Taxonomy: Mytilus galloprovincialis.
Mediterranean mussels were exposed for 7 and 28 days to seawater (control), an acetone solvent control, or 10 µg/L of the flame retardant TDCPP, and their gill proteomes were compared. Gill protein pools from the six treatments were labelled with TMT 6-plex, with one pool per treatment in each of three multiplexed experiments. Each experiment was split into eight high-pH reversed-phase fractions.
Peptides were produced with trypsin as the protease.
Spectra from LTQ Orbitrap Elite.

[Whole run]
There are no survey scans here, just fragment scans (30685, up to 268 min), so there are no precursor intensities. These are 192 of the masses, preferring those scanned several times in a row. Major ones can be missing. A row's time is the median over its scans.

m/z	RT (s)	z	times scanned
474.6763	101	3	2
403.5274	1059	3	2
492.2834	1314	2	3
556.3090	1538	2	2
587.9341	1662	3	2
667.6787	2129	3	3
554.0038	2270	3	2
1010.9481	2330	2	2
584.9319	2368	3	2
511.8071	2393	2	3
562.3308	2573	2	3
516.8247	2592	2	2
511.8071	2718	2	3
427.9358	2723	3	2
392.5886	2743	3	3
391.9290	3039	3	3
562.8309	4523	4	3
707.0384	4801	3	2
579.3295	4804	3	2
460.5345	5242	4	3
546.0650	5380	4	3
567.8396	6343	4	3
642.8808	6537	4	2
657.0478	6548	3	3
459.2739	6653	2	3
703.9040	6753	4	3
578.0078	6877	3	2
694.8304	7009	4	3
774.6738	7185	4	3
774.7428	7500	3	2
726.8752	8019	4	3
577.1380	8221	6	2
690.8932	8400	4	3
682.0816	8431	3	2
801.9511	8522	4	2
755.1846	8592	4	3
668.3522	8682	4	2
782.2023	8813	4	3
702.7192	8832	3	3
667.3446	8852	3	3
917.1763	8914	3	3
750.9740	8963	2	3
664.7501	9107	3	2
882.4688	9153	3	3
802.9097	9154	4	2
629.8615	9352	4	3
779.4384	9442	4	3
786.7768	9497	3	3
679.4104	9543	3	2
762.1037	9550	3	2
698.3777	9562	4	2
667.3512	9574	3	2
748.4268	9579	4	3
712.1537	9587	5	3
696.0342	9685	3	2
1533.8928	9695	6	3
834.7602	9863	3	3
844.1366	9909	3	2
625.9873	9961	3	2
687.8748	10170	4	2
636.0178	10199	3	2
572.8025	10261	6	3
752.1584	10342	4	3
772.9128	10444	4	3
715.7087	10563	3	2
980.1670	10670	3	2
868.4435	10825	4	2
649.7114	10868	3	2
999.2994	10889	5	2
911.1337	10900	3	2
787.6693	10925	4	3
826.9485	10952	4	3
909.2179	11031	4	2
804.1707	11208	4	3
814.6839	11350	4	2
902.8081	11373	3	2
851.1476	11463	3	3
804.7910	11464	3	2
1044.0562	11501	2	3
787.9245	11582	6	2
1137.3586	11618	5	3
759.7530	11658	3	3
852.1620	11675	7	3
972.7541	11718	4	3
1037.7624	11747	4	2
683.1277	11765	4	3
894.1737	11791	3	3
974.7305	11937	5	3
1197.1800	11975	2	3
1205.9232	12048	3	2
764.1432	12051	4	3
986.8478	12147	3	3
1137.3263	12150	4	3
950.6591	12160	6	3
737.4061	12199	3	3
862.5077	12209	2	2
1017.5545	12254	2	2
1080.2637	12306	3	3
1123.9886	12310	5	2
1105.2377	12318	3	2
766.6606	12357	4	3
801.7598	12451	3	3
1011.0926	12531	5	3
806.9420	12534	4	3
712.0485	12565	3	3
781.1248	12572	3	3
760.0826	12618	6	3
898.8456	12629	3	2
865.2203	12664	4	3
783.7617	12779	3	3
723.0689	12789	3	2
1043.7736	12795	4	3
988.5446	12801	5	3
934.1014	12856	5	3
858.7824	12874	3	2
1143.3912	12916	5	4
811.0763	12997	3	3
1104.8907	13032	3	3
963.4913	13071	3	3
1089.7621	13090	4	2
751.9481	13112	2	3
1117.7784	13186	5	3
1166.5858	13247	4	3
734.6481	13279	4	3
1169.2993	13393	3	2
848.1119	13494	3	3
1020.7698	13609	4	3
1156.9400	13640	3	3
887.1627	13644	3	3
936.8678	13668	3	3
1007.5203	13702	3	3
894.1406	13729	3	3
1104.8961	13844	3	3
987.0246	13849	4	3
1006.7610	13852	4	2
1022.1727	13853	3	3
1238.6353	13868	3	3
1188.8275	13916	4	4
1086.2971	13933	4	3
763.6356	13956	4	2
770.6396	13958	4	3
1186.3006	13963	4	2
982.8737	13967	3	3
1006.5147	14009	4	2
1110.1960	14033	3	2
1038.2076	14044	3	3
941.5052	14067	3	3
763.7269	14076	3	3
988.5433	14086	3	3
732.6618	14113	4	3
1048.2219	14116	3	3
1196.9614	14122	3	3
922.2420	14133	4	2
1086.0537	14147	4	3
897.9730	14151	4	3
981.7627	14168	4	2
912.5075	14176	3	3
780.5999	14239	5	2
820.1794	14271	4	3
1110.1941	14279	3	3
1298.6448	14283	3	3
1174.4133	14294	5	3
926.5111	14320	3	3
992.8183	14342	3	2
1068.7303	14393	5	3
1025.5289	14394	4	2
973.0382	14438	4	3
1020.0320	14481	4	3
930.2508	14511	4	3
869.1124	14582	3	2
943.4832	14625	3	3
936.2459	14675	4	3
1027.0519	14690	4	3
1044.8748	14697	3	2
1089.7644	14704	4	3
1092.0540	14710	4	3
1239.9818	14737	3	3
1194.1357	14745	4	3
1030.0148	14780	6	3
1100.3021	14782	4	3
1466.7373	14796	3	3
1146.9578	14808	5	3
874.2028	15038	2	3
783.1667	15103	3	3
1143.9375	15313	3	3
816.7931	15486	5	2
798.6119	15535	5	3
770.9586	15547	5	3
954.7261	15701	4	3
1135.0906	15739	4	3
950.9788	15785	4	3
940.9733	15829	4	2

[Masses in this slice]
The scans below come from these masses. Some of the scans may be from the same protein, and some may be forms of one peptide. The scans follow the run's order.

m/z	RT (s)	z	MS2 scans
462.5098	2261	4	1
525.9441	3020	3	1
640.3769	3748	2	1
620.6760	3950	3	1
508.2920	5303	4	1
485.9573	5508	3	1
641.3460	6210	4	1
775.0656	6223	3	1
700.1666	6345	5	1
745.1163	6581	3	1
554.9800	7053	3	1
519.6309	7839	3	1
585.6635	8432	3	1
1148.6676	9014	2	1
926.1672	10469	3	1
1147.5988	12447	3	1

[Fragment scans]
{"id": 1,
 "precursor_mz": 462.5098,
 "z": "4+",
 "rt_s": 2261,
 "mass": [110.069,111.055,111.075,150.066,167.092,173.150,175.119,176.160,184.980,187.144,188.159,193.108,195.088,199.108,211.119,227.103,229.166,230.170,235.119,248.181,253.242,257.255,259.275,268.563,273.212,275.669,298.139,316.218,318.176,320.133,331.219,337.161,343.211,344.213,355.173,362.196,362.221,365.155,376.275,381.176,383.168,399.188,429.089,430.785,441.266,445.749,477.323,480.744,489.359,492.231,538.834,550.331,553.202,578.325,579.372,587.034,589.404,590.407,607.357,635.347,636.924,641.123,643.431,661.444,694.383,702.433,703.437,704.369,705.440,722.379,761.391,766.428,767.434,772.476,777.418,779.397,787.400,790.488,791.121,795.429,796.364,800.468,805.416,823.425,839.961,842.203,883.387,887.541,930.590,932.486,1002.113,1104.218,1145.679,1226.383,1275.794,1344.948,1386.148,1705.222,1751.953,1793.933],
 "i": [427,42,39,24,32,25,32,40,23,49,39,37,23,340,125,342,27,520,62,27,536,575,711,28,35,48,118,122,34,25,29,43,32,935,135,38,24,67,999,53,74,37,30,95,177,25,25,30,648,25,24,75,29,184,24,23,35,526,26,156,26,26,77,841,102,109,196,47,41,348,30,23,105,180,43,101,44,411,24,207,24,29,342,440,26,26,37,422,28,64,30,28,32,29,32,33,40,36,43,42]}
Rank 1: (tmt)-NPHGSTHPEATLK(tmt)
Probability correct: 99%
From: BEACH-type PH domain-containing protein (MGAL_10B016791, A0A8B6HF22)
Fragment ions: {"immonium H": 110.069, "internal HG-CO": 167.092, "internal HG": 195.088, "internal PE-CO": 199.108, "internal PE": 227.103, "tag ion": 230.170, "internal PH": 235.119, "internal PEA": 298.139, "a1": 316.218, "b4²⁺": 318.176, "b1": 344.213, "y1": 376.275, "internal HGST": 383.168, "internal PEAT": 399.188, "b2": 441.266, "b7²⁺": 480.744, "y2": 489.359, "a3": 550.331, "b3": 578.325, "y3": 590.407, "b4": 635.347, "y4-H2O": 643.431, "y4": 661.444, "a5": 694.383, "b5-H2O": 704.369, "b5": 722.379, "y5-H2O": 772.476, "y5": 790.488, "a6": 795.429, "b6-H2O": 805.416, "b6": 823.425, "y6": 887.541}

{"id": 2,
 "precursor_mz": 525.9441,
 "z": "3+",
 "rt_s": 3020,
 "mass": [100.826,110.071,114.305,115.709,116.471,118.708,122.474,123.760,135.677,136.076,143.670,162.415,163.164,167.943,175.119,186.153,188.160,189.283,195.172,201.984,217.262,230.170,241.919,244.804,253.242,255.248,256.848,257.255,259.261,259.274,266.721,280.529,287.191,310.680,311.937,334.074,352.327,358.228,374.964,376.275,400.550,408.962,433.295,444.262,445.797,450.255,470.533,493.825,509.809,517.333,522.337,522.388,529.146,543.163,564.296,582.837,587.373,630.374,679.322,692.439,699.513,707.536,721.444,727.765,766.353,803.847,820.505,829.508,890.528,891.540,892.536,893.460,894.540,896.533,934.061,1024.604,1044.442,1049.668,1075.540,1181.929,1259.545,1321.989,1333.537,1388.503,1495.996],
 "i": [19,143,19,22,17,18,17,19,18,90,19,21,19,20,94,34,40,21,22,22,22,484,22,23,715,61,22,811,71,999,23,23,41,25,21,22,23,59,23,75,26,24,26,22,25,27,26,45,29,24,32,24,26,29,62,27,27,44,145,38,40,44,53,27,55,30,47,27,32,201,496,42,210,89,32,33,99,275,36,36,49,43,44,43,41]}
Rank 1: (tmt)-GYNDSYDK(tmt)R
Probability correct: 90%
From: Neuronal cell adhesion molecule (MGAL_10B040741, A0A8B6CBW5)
Fragment ions: {"immonium Y": 136.076, "y1": 175.119, "tag ion": 230.170, "b1": 287.191, "b2": 450.255, "b3": 564.296, "y3-NH3": 630.374, "b4": 679.322, "b5": 766.353, "b7": 1044.442}

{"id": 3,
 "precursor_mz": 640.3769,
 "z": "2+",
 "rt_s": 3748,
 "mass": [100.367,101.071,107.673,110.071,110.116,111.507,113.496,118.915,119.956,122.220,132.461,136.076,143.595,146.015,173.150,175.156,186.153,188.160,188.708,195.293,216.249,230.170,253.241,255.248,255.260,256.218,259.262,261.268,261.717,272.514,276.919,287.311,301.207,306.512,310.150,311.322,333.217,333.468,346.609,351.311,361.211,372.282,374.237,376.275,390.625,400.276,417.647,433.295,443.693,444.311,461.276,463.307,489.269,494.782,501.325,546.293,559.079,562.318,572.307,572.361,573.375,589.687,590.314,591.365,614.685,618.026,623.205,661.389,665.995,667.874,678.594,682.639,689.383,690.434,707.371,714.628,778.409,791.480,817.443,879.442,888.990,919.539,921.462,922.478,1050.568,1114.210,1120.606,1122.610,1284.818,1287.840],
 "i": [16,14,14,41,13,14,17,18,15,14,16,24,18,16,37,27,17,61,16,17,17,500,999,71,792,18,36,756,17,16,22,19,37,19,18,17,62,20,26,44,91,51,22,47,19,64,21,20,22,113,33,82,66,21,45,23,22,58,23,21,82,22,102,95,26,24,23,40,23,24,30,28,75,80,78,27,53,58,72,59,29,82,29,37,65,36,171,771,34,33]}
Rank 1: (tmt)-MQTVQSK(tmt)
Probability correct: 90%
From: Short-chain specific acyl-CoA dehydrogenase, mitochondrial (MGAL_10B091276, A0A8B6E2Q4)
Fragment ions: {"immonium Q": 101.071, "tag ion": 230.170, "a1": 333.217, "b1": 361.211, "y1": 376.275, "a2": 461.276, "y2": 463.307, "b2": 489.269, "a3": 562.318, "b3-H2O": 572.307, "b3": 590.314, "y3": 591.365, "a4": 661.389, "b4": 689.383, "y4": 690.434, "y5": 791.480, "b5": 817.443, "y6": 919.539}

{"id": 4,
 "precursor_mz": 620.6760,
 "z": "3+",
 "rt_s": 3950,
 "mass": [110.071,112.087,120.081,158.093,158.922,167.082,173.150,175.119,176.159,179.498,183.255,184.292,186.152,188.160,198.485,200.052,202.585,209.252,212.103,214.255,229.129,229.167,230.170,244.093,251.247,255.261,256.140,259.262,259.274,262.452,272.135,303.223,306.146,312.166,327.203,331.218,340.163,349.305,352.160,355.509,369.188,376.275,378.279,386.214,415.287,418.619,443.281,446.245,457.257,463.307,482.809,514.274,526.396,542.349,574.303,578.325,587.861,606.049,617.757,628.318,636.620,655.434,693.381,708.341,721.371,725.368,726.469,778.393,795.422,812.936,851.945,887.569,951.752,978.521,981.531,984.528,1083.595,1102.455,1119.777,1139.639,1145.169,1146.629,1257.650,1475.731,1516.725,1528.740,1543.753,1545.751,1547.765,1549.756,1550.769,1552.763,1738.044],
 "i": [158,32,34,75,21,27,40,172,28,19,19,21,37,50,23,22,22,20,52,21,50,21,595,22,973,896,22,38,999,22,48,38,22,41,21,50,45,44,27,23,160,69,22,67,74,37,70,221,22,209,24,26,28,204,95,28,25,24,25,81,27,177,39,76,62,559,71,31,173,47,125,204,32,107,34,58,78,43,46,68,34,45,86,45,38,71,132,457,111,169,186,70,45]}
Rank 1: (tmt)-TDQFGK(tmt)PGGGAPNR
Probability correct: 99%
From: Uncharacterized protein (MGAL_10B080878, A0A8B6C6B4)
Fragment ions: {"immonium R-NH3": 112.087, "immonium F": 120.081, "y1-NH3": 158.093, "y1": 175.119, "internal PGG": 212.103, "y4²⁺": 229.129, "tag ion": 230.170, "y2-NH3": 272.135, "a1": 303.223, "y7-NH3²⁺": 306.146, "b1": 331.218, "internal GAPN": 340.163, "y3-NH3": 369.188, "y3": 386.214, "b2": 446.245, "y4": 457.257, "y5": 514.274, "b3": 574.303, "y7": 628.318, "b10-H2O²⁺": 693.381, "y8-NH3": 708.341, "b4": 721.371, "y8": 725.368, "b5": 778.393, "y10": 1139.639}

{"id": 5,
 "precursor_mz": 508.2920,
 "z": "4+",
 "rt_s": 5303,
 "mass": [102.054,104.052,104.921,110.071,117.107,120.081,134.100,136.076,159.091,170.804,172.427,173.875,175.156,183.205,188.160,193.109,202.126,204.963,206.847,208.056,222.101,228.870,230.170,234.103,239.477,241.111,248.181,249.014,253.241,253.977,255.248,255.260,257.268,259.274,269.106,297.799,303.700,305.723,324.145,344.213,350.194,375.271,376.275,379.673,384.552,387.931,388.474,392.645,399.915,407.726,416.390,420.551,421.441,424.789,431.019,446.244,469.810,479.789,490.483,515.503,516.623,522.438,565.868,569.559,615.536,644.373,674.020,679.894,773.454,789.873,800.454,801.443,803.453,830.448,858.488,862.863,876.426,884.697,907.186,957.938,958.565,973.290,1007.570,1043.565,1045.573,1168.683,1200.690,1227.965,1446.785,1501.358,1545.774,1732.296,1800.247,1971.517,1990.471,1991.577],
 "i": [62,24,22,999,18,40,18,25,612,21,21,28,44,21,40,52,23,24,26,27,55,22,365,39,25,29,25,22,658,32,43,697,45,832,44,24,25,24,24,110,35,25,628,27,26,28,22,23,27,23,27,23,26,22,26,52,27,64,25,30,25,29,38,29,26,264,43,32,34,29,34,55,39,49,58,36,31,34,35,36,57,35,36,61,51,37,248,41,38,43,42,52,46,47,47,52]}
Rank 1: (tmt)-NK(tmt)QEIEWHMK(tmt)
Probability correct: 98%
From: Uncharacterized protein (MGAL_10B080878, A0A8B6C6B4)
Fragment ions: {"immonium E": 102.054, "immonium M": 104.052, "immonium H": 110.071, "immonium W": 159.091, "tag ion": 230.170, "b1": 344.213, "y1": 376.275, "b4²⁺": 479.789, "y3": 644.373, "y4": 830.448, "b4": 958.565, "b6": 1200.690}

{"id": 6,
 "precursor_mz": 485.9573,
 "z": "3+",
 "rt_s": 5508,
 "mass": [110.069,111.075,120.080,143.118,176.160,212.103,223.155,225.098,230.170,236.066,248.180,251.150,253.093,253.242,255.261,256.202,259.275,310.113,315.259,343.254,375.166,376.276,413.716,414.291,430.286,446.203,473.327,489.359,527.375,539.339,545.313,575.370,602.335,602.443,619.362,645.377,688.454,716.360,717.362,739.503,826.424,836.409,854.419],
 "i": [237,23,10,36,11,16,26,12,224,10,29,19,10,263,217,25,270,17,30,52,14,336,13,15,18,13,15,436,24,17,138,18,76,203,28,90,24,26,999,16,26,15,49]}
Rank 1: (tmt)-LSN(deam)GDHLIK(tmt)
Probability correct: 99%
From: DJ-1/PfpI domain-containing protein (MGAL_10B009790, A0A8B6DHR2)
Fragment ions: {"internal HL-CO": 223.155, "internal DH-CO": 225.098, "tag ion": 230.170, "internal HL": 251.150, "internal DH": 253.093, "internal GDH": 310.113, "a1": 315.259, "b1": 343.254, "y1": 376.276, "b2": 430.286, "y2": 489.359, "b3": 545.313, "b4": 602.335, "y3": 602.443, "b5": 717.362, "y4": 739.503, "a6": 826.424, "b6-H2O": 836.409, "b6": 854.419}

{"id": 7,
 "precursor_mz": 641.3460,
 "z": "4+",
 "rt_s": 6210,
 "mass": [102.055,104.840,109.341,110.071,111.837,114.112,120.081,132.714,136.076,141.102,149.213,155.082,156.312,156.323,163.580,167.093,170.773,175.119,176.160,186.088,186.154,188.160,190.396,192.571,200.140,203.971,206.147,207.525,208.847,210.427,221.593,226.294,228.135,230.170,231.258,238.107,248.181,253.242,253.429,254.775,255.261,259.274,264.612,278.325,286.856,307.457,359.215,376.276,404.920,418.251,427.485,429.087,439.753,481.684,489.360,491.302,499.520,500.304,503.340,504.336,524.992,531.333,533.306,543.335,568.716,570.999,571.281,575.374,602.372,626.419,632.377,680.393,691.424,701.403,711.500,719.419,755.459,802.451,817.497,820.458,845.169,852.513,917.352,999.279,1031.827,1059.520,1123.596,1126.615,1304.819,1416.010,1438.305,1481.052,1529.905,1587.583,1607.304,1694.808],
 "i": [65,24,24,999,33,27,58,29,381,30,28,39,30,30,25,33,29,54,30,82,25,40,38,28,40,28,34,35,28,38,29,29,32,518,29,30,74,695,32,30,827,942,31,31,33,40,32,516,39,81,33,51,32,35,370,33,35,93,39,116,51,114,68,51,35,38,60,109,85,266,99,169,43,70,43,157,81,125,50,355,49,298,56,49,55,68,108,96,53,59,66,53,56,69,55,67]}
Rank 1: (tmt)-STITSTHANLYEYPEHLK(tmt)
Probability correct: 99%
From: Uncharacterized protein (MGAL_10B080878, A0A8B6C6B4)
Fragment ions: {"immonium E": 102.055, "immonium H": 110.071, "immonium Y": 136.076, "tag ion": 230.170, "y1": 376.276, "b2": 418.251, "y2": 489.360, "a3": 503.340, "b3": 531.333, "y3": 626.419, "b4": 632.377, "a5": 691.424, "b5-H2O": 701.403, "b5": 719.419, "y4": 755.459, "b6-H2O": 802.451, "b6": 820.458, "y5": 852.513, "y17²⁺": 1123.596, "y7-H2O": 1126.615}

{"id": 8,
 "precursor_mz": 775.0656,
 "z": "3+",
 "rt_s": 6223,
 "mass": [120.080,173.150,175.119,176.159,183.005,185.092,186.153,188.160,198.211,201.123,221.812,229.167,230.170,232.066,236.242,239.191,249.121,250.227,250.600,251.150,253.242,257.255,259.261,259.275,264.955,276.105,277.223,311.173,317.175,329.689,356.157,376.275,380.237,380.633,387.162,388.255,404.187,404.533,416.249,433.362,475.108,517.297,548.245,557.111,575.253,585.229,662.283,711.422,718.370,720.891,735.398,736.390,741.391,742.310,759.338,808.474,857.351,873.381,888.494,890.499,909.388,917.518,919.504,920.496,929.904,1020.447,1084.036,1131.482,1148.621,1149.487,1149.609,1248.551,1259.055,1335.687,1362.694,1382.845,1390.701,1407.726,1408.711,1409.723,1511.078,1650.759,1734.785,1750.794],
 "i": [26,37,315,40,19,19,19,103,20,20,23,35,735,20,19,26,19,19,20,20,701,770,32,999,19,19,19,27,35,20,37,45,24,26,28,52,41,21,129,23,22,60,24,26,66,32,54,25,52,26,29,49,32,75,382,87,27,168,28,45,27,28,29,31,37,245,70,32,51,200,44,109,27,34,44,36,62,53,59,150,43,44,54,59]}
Rank 1: (tmt)-WTSNK(tmt)VEFNPSGNNDR
Probability correct: 99%
From: Neuronal cell adhesion molecule (MGAL_10B040741, A0A8B6CBW5)
Fragment ions: {"immonium F": 120.080, "y1": 175.119, "tag ion": 230.170, "internal NPSG": 356.157, "y3-NH3": 387.162, "a1": 388.255, "y3": 404.187, "b1": 416.249, "b2": 517.297, "y5": 575.253, "internal PSGNND": 585.229, "y6": 662.283, "b4": 718.370, "y7-NH3": 742.310, "y7": 759.338, "y8": 873.381, "y9": 1020.447, "y10-H2O": 1131.482, "y10": 1149.487, "y11": 1248.551}

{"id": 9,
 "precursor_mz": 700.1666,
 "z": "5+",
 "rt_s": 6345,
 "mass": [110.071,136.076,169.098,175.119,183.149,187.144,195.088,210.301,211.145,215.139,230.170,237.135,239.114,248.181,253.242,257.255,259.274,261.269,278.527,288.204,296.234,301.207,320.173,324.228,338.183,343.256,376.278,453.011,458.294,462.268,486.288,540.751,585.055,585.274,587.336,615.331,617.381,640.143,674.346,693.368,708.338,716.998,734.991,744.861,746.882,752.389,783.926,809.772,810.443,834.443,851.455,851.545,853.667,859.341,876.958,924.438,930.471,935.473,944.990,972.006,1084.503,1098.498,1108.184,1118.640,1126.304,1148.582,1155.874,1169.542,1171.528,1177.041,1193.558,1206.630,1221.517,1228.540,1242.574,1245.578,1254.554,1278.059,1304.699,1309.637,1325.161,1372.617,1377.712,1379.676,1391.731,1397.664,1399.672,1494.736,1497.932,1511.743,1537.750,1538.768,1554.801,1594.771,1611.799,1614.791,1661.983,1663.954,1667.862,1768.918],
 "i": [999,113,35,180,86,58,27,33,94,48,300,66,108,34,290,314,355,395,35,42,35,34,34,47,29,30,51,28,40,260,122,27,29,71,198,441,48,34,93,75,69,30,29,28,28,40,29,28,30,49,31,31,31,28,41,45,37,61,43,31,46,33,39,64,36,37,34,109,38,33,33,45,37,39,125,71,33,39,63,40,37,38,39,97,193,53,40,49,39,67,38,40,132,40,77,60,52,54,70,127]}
Rank 1: (tmt)-AANEHGDSSAPLIVHTIYSGESK(tmt)PDSSLR
Probability correct: 99%
From: Neuronal cell adhesion molecule (MGAL_10B040741, A0A8B6CBW5)
Fragment ions: {"immonium H": 110.071, "immonium Y": 136.076, "internal AP": 169.098, "y1": 175.119, "internal PL-CO": 183.149, "internal TI-CO": 187.144, "internal HG": 195.088, "internal PL": 211.145, "internal TI": 215.139, "tag ion": 230.170, "internal VH": 237.135, "internal HT": 239.114, "y2": 288.204, "b1": 301.207, "internal VHT-H2O": 320.173, "internal PLI": 324.228, "internal VHT": 338.183, "a3": 458.294, "y4": 462.268, "b3": 486.288, "b9-H2O²⁺": 540.751, "b10²⁺": 585.274, "a4": 587.336, "b4": 615.331, "y6": 674.346, "b13²⁺": 746.882, "b5": 752.389, "y13²⁺": 834.443, "b7": 924.438, "y15-NH3²⁺": 944.990, "b17²⁺": 972.006, "b9": 1098.498, "y8": 1118.640, "b10": 1169.542, "y10": 1304.699, "b12": 1379.676, "y11": 1391.731, "y12-NH3": 1537.750, "y12": 1554.801, "y13": 1667.862, "y14": 1768.918}

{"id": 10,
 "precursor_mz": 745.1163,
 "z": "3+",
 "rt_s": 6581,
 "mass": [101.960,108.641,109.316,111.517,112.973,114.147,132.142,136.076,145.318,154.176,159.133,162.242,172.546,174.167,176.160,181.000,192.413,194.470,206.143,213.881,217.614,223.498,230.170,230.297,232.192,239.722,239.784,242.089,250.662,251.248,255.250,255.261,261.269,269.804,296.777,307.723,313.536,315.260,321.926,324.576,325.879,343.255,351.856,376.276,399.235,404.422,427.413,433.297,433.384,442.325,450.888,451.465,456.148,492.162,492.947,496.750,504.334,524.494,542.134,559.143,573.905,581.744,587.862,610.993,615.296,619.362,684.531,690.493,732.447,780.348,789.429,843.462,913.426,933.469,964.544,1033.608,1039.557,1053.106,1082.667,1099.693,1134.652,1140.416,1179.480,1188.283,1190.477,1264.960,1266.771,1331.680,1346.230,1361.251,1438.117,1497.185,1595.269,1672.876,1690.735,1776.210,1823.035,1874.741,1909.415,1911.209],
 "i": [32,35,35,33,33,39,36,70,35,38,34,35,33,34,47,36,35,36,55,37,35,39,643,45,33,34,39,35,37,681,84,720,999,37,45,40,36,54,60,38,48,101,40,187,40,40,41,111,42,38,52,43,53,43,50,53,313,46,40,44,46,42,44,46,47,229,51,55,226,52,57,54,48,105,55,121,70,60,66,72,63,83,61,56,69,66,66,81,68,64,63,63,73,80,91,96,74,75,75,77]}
Rank 1: (tmt)-LK(tmt)VNGETSTIIDQK(tmt)
Probability correct: 90%
From: DNA endonuclease RBBP8 (MGAL_10B029839, A0A8B6EYW9)
Fragment ions: {"tag ion": 230.170, "a1": 315.260, "b1": 343.255, "y1": 376.276, "y2": 504.334, "y3": 619.362, "y4": 732.447, "y7": 1033.608, "b6-NH3": 1082.667, "b6": 1099.693, "y8": 1134.652}

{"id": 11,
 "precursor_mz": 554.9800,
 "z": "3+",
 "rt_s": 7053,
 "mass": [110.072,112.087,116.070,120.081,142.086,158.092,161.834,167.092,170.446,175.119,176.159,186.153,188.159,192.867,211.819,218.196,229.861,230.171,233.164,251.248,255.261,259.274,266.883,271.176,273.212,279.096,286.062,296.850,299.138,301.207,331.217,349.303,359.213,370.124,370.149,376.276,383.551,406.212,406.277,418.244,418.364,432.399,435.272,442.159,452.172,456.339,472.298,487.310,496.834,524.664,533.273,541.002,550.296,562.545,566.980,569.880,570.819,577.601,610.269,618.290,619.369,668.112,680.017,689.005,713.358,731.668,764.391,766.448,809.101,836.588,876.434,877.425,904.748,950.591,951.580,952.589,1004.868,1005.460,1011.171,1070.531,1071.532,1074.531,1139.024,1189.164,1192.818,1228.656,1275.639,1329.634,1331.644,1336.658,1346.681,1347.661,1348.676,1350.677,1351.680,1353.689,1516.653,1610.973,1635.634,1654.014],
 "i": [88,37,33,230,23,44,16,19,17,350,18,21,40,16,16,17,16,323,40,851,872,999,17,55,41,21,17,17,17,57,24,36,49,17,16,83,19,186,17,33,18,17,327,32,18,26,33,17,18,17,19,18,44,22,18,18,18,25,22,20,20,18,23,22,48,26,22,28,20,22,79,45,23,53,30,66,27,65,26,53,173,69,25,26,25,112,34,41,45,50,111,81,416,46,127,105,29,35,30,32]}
Rank 1: (tmt)-AK(tmt)EYYDFLR
Probability correct: 99%
From: Uncharacterized protein (MGAL_10B080878, A0A8B6C6B4)
Fragment ions: {"immonium R-NH3": 112.087, "immonium F": 120.081, "y1-NH3": 158.092, "y1": 175.119, "tag ion": 230.171, "y2-NH3": 271.176, "a1": 273.212, "b1": 301.207, "y3-NH3": 418.244, "y3": 435.272, "y4-NH3": 533.273, "y4": 550.296, "y5": 713.358, "y6": 876.434, "y7": 1005.460, "b6": 1228.656}

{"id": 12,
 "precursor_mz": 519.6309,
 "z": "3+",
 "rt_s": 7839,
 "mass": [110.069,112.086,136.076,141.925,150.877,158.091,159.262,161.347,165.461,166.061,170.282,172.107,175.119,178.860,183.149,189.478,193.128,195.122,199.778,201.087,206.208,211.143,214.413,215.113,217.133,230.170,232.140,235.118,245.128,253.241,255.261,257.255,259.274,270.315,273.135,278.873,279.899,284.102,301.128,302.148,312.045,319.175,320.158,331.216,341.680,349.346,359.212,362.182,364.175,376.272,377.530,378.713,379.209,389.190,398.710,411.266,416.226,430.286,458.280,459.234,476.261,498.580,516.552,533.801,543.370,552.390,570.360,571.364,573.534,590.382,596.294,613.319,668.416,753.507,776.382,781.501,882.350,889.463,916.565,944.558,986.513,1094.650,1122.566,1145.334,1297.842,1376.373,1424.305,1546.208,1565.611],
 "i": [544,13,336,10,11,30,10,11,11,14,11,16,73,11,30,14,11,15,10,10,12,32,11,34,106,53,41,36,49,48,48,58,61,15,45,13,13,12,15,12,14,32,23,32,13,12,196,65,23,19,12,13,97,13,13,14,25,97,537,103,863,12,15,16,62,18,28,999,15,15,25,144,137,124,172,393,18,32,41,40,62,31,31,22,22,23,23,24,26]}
Rank 1: (tmt)-EVLPLYHPFGR
Probability correct: 99%
From: Uncharacterized protein (MGAL_10B080878, A0A8B6C6B4)
Fragment ions: {"immonium H": 110.069, "immonium R-NH3": 112.086, "immonium Y": 136.076, "y1-NH3": 158.091, "y1": 175.119, "internal LP-CO": 183.149, "internal LP": 211.143, "y2-NH3": 215.113, "internal PF-CO": 217.133, "tag ion": 230.170, "y2": 232.140, "internal HP": 235.118, "internal PF": 245.128, "internal YH-CO": 273.135, "internal YH": 301.128, "internal PFG": 302.148, "a1": 331.216, "b1": 359.212, "y3-NH3": 362.182, "y3": 379.209, "a2": 430.286, "b2": 458.280, "y4-NH3": 459.234, "y4": 476.261, "a3": 543.370, "b3": 571.364, "y5-NH3": 596.294, "y5": 613.319, "b4": 668.416, "a5": 753.507, "y6": 776.382, "b5": 781.501, "y7": 889.463, "a6": 916.565, "b6": 944.558, "y8": 986.513}

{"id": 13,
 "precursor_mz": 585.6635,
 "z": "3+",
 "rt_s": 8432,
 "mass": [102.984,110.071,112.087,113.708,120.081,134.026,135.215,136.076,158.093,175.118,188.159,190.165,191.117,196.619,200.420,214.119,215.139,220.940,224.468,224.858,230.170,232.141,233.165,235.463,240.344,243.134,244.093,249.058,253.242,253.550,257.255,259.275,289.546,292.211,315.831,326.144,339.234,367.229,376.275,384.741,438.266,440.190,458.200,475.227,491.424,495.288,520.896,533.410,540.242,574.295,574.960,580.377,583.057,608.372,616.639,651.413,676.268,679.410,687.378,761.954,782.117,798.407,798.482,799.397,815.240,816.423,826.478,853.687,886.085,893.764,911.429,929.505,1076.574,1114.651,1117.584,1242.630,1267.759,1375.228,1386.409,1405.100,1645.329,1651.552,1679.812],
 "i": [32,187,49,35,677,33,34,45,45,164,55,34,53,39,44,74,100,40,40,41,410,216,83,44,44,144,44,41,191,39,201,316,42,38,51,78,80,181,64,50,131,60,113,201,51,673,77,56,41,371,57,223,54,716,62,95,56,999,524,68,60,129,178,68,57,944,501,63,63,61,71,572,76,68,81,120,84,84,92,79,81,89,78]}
Rank 1: (tmt)-HAGLAFIELVNEGR
Probability correct: 99%
From: BEACH-type PH domain-containing protein (MGAL_10B016791, A0A8B6HF22)
Fragment ions: {"immonium H": 110.071, "immonium R-NH3": 112.087, "immonium F": 120.081, "y1-NH3": 158.093, "y1": 175.118, "internal VN": 214.119, "internal IE-CO": 215.139, "tag ion": 230.170, "y2": 232.141, "internal IE": 243.134, "internal NE": 244.093, "a1": 339.234, "b1": 367.229, "b2": 438.266, "y4-NH3": 458.200, "y4": 475.227, "b3": 495.288, "y5": 574.295, "a4": 580.377, "b4": 608.372, "a5": 651.413, "b5": 679.410, "y6": 687.378, "y7-H2O": 798.407, "a6": 798.482, "y7-NH3": 799.397, "y7": 816.423, "b6": 826.478, "y8": 929.505, "y9": 1076.574}

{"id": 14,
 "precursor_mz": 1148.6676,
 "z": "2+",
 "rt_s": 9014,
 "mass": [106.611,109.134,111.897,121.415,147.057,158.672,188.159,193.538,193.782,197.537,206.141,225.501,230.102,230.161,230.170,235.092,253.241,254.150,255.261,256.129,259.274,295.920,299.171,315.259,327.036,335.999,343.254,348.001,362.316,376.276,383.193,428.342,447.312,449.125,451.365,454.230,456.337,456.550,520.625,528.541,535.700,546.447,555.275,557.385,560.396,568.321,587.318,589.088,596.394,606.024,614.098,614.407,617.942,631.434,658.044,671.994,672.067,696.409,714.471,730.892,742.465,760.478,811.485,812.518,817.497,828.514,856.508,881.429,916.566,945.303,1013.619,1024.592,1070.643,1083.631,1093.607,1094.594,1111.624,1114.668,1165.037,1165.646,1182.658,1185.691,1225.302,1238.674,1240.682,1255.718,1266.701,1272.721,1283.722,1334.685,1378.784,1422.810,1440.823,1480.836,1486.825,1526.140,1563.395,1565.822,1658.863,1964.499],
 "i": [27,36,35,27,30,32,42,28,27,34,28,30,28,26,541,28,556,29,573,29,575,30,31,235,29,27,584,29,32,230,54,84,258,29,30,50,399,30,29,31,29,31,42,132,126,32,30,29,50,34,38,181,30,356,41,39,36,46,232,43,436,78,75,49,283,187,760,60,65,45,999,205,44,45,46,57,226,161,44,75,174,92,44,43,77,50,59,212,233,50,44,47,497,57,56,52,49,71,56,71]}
Rank 1: (tmt)-LITGQNPASATPVGEALAK(tmt)
Probability correct: 99%
From: DJ-1/PfpI domain-containing protein (MGAL_10B009790, A0A8B6DHR2)
Fragment ions: {"tag ion": 230.170, "internal PVG": 254.150, "internal PAS": 256.129, "a1": 315.259, "b1": 343.254, "y1": 376.276, "internal PVGE": 383.193, "a2": 428.342, "y2": 447.312, "internal PVGEA": 454.230, "b2": 456.337, "b3": 557.385, "y3": 560.396, "b4-H2O": 596.394, "b4": 614.407, "y4": 631.434, "a5": 714.471, "b5": 742.465, "y5": 760.478, "y6": 817.497, "a6": 828.514, "b6": 856.508, "y7": 916.566, "y8": 1013.619, "b8": 1024.592, "a9": 1083.631, "b9-NH3": 1094.594, "b9": 1111.624, "y9": 1114.668, "b10-NH3": 1165.646, "b10": 1182.658, "y11-NH3": 1255.718, "b11": 1283.722, "y13-H2O": 1422.810, "y13": 1440.823}

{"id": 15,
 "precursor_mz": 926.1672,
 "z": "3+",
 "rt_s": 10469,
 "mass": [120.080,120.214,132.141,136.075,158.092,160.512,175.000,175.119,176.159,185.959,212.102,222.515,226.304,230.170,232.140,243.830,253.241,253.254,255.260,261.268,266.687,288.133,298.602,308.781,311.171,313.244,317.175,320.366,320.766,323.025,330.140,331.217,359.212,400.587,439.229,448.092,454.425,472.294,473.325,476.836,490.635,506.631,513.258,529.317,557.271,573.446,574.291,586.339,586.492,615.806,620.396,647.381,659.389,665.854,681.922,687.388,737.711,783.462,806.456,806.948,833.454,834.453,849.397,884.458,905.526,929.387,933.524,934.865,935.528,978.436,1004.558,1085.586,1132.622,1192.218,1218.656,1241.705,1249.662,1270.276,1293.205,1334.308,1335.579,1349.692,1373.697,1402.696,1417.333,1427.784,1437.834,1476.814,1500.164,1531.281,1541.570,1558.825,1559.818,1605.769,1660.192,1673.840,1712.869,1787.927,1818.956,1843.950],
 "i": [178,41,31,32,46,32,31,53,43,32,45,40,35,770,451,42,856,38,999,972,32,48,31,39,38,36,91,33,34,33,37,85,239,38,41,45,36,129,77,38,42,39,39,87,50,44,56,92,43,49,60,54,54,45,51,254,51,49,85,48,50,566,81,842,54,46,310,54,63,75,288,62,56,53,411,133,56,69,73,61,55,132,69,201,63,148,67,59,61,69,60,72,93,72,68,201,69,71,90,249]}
Rank 1: (tmt)-ELGGTFVAVDMWK(tmt)PNVQVDGR
Probability correct: 99%
From: DJ-1/PfpI domain-containing protein (MGAL_10B009790, A0A8B6DHR2)
Fragment ions: {"immonium F": 120.080, "y1-NH3": 158.092, "y1": 175.119, "internal PN": 212.102, "tag ion": 230.170, "y2": 232.140, "internal PNV": 311.171, "y3-NH3": 330.140, "a1": 331.217, "b1": 359.212, "internal PNVQ": 439.229, "b2": 472.294, "b3": 529.317, "y5-NH3": 557.271, "y5": 574.291, "b4": 586.339, "a5": 659.389, "b5": 687.388, "a6": 806.456, "b6": 834.453, "y8": 884.458, "a7": 905.526, "b7": 933.524, "b8": 1004.558, "b10": 1218.656, "y9": 1241.705, "b11": 1349.692, "y10": 1427.784, "y11": 1558.825, "y11 iso1": 1559.818, "y12": 1673.840, "y14": 1843.950}

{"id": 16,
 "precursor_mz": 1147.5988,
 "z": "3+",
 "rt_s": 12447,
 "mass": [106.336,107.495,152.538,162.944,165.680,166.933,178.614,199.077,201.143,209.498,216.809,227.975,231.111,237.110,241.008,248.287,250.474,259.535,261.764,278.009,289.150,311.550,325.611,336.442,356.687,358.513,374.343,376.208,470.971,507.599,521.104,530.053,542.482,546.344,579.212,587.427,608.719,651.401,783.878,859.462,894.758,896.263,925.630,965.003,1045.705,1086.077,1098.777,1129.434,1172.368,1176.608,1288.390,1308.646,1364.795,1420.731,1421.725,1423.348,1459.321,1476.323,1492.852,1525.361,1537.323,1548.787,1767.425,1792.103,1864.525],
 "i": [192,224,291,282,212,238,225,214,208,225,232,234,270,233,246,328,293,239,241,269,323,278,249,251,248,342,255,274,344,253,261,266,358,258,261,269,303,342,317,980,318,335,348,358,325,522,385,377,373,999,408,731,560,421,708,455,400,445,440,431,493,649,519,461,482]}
Rank 1: (tmt)-K(tmt)ITAFTNEEEDGVQLMSVMPFPLETR
Probability correct: 60%
From: DJ-1/PfpI domain-containing protein (MGAL_10B009790, A0A8B6DHR2), if the peptide is right
Fragment ions: {"b1": 587.427, "y7": 859.462, "y10": 1176.608, "y12": 1420.731, "y12 iso1": 1421.725, "b9": 1492.852, "y13": 1548.787}

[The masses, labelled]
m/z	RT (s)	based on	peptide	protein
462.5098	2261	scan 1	(tmt)-NPHGSTHPEATLK(tmt)	BEACH-type PH domain-containing protein (A0A8B6HF22)
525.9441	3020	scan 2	(tmt)-GYNDSYDK(tmt)R	Neuronal cell adhesion molecule (A0A8B6CBW5)
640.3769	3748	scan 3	(tmt)-MQTVQSK(tmt)	Short-chain specific acyl-CoA dehydrogenase, mitochondrial (A0A8B6E2Q4)
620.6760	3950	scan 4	(tmt)-TDQFGK(tmt)PGGGAPNR	Uncharacterized protein (A0A8B6C6B4)
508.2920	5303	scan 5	(tmt)-NK(tmt)QEIEWHMK(tmt)	Uncharacterized protein (A0A8B6C6B4)
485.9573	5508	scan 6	(tmt)-LSN(deam)GDHLIK(tmt)	DJ-1/PfpI domain-containing protein (A0A8B6DHR2)
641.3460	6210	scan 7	(tmt)-STITSTHANLYEYPEHLK(tmt)	Uncharacterized protein (A0A8B6C6B4)
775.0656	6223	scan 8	(tmt)-WTSNK(tmt)VEFNPSGNNDR	Neuronal cell adhesion molecule (A0A8B6CBW5)
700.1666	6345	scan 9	(tmt)-AANEHGDSSAPLIVHTIYSGESK(tmt)PDSSLR	Neuronal cell adhesion molecule (A0A8B6CBW5)
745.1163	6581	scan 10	(tmt)-LK(tmt)VNGETSTIIDQK(tmt)	DNA endonuclease RBBP8 (A0A8B6EYW9)
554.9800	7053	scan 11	(tmt)-AK(tmt)EYYDFLR	Uncharacterized protein (A0A8B6C6B4)
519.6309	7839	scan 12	(tmt)-EVLPLYHPFGR	Uncharacterized protein (A0A8B6C6B4)
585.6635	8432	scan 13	(tmt)-HAGLAFIELVNEGR	BEACH-type PH domain-containing protein (A0A8B6HF22)
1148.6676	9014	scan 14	(tmt)-LITGQNPASATPVGEALAK(tmt)	DJ-1/PfpI domain-containing protein (A0A8B6DHR2)
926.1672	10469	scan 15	(tmt)-ELGGTFVAVDMWK(tmt)PNVQVDGR	DJ-1/PfpI domain-containing protein (A0A8B6DHR2)
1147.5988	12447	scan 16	(tmt)-K(tmt)ITAFTNEEEDGVQLMSVMPFPLETR (uncertain)	DJ-1/PfpI domain-containing protein (A0A8B6DHR2), if the peptide is right

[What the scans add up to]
- Scans 1 and 13: 2 peptides of BEACH-type PH domain-containing protein (MGAL_10B016791, A0A8B6HF22). These scans cover residues 1635-1648 and 1763-1775 of its 1906 residues.
- Scans 2, 8 and 9: 3 peptides of Neuronal cell adhesion molecule (MGAL_10B040741, A0A8B6CBW5). These scans cover residues 47-62, 747-775 and 1224-1232 of its 1364 residues.
- Scans 4, 5, 7, 11 and 12: 5 peptides of Uncharacterized protein (MGAL_10B080878, A0A8B6C6B4). These scans cover residues 290-303, 353-363, 407-415, 424-433 and 594-611 of its 624 residues.
- Scans 6, 14 and 15: 3 peptides of DJ-1/PfpI domain-containing protein (MGAL_10B009790, A0A8B6DHR2). These scans cover residues 164-172 and 203-242 of its 244 residues. Scan 16 may belong here too.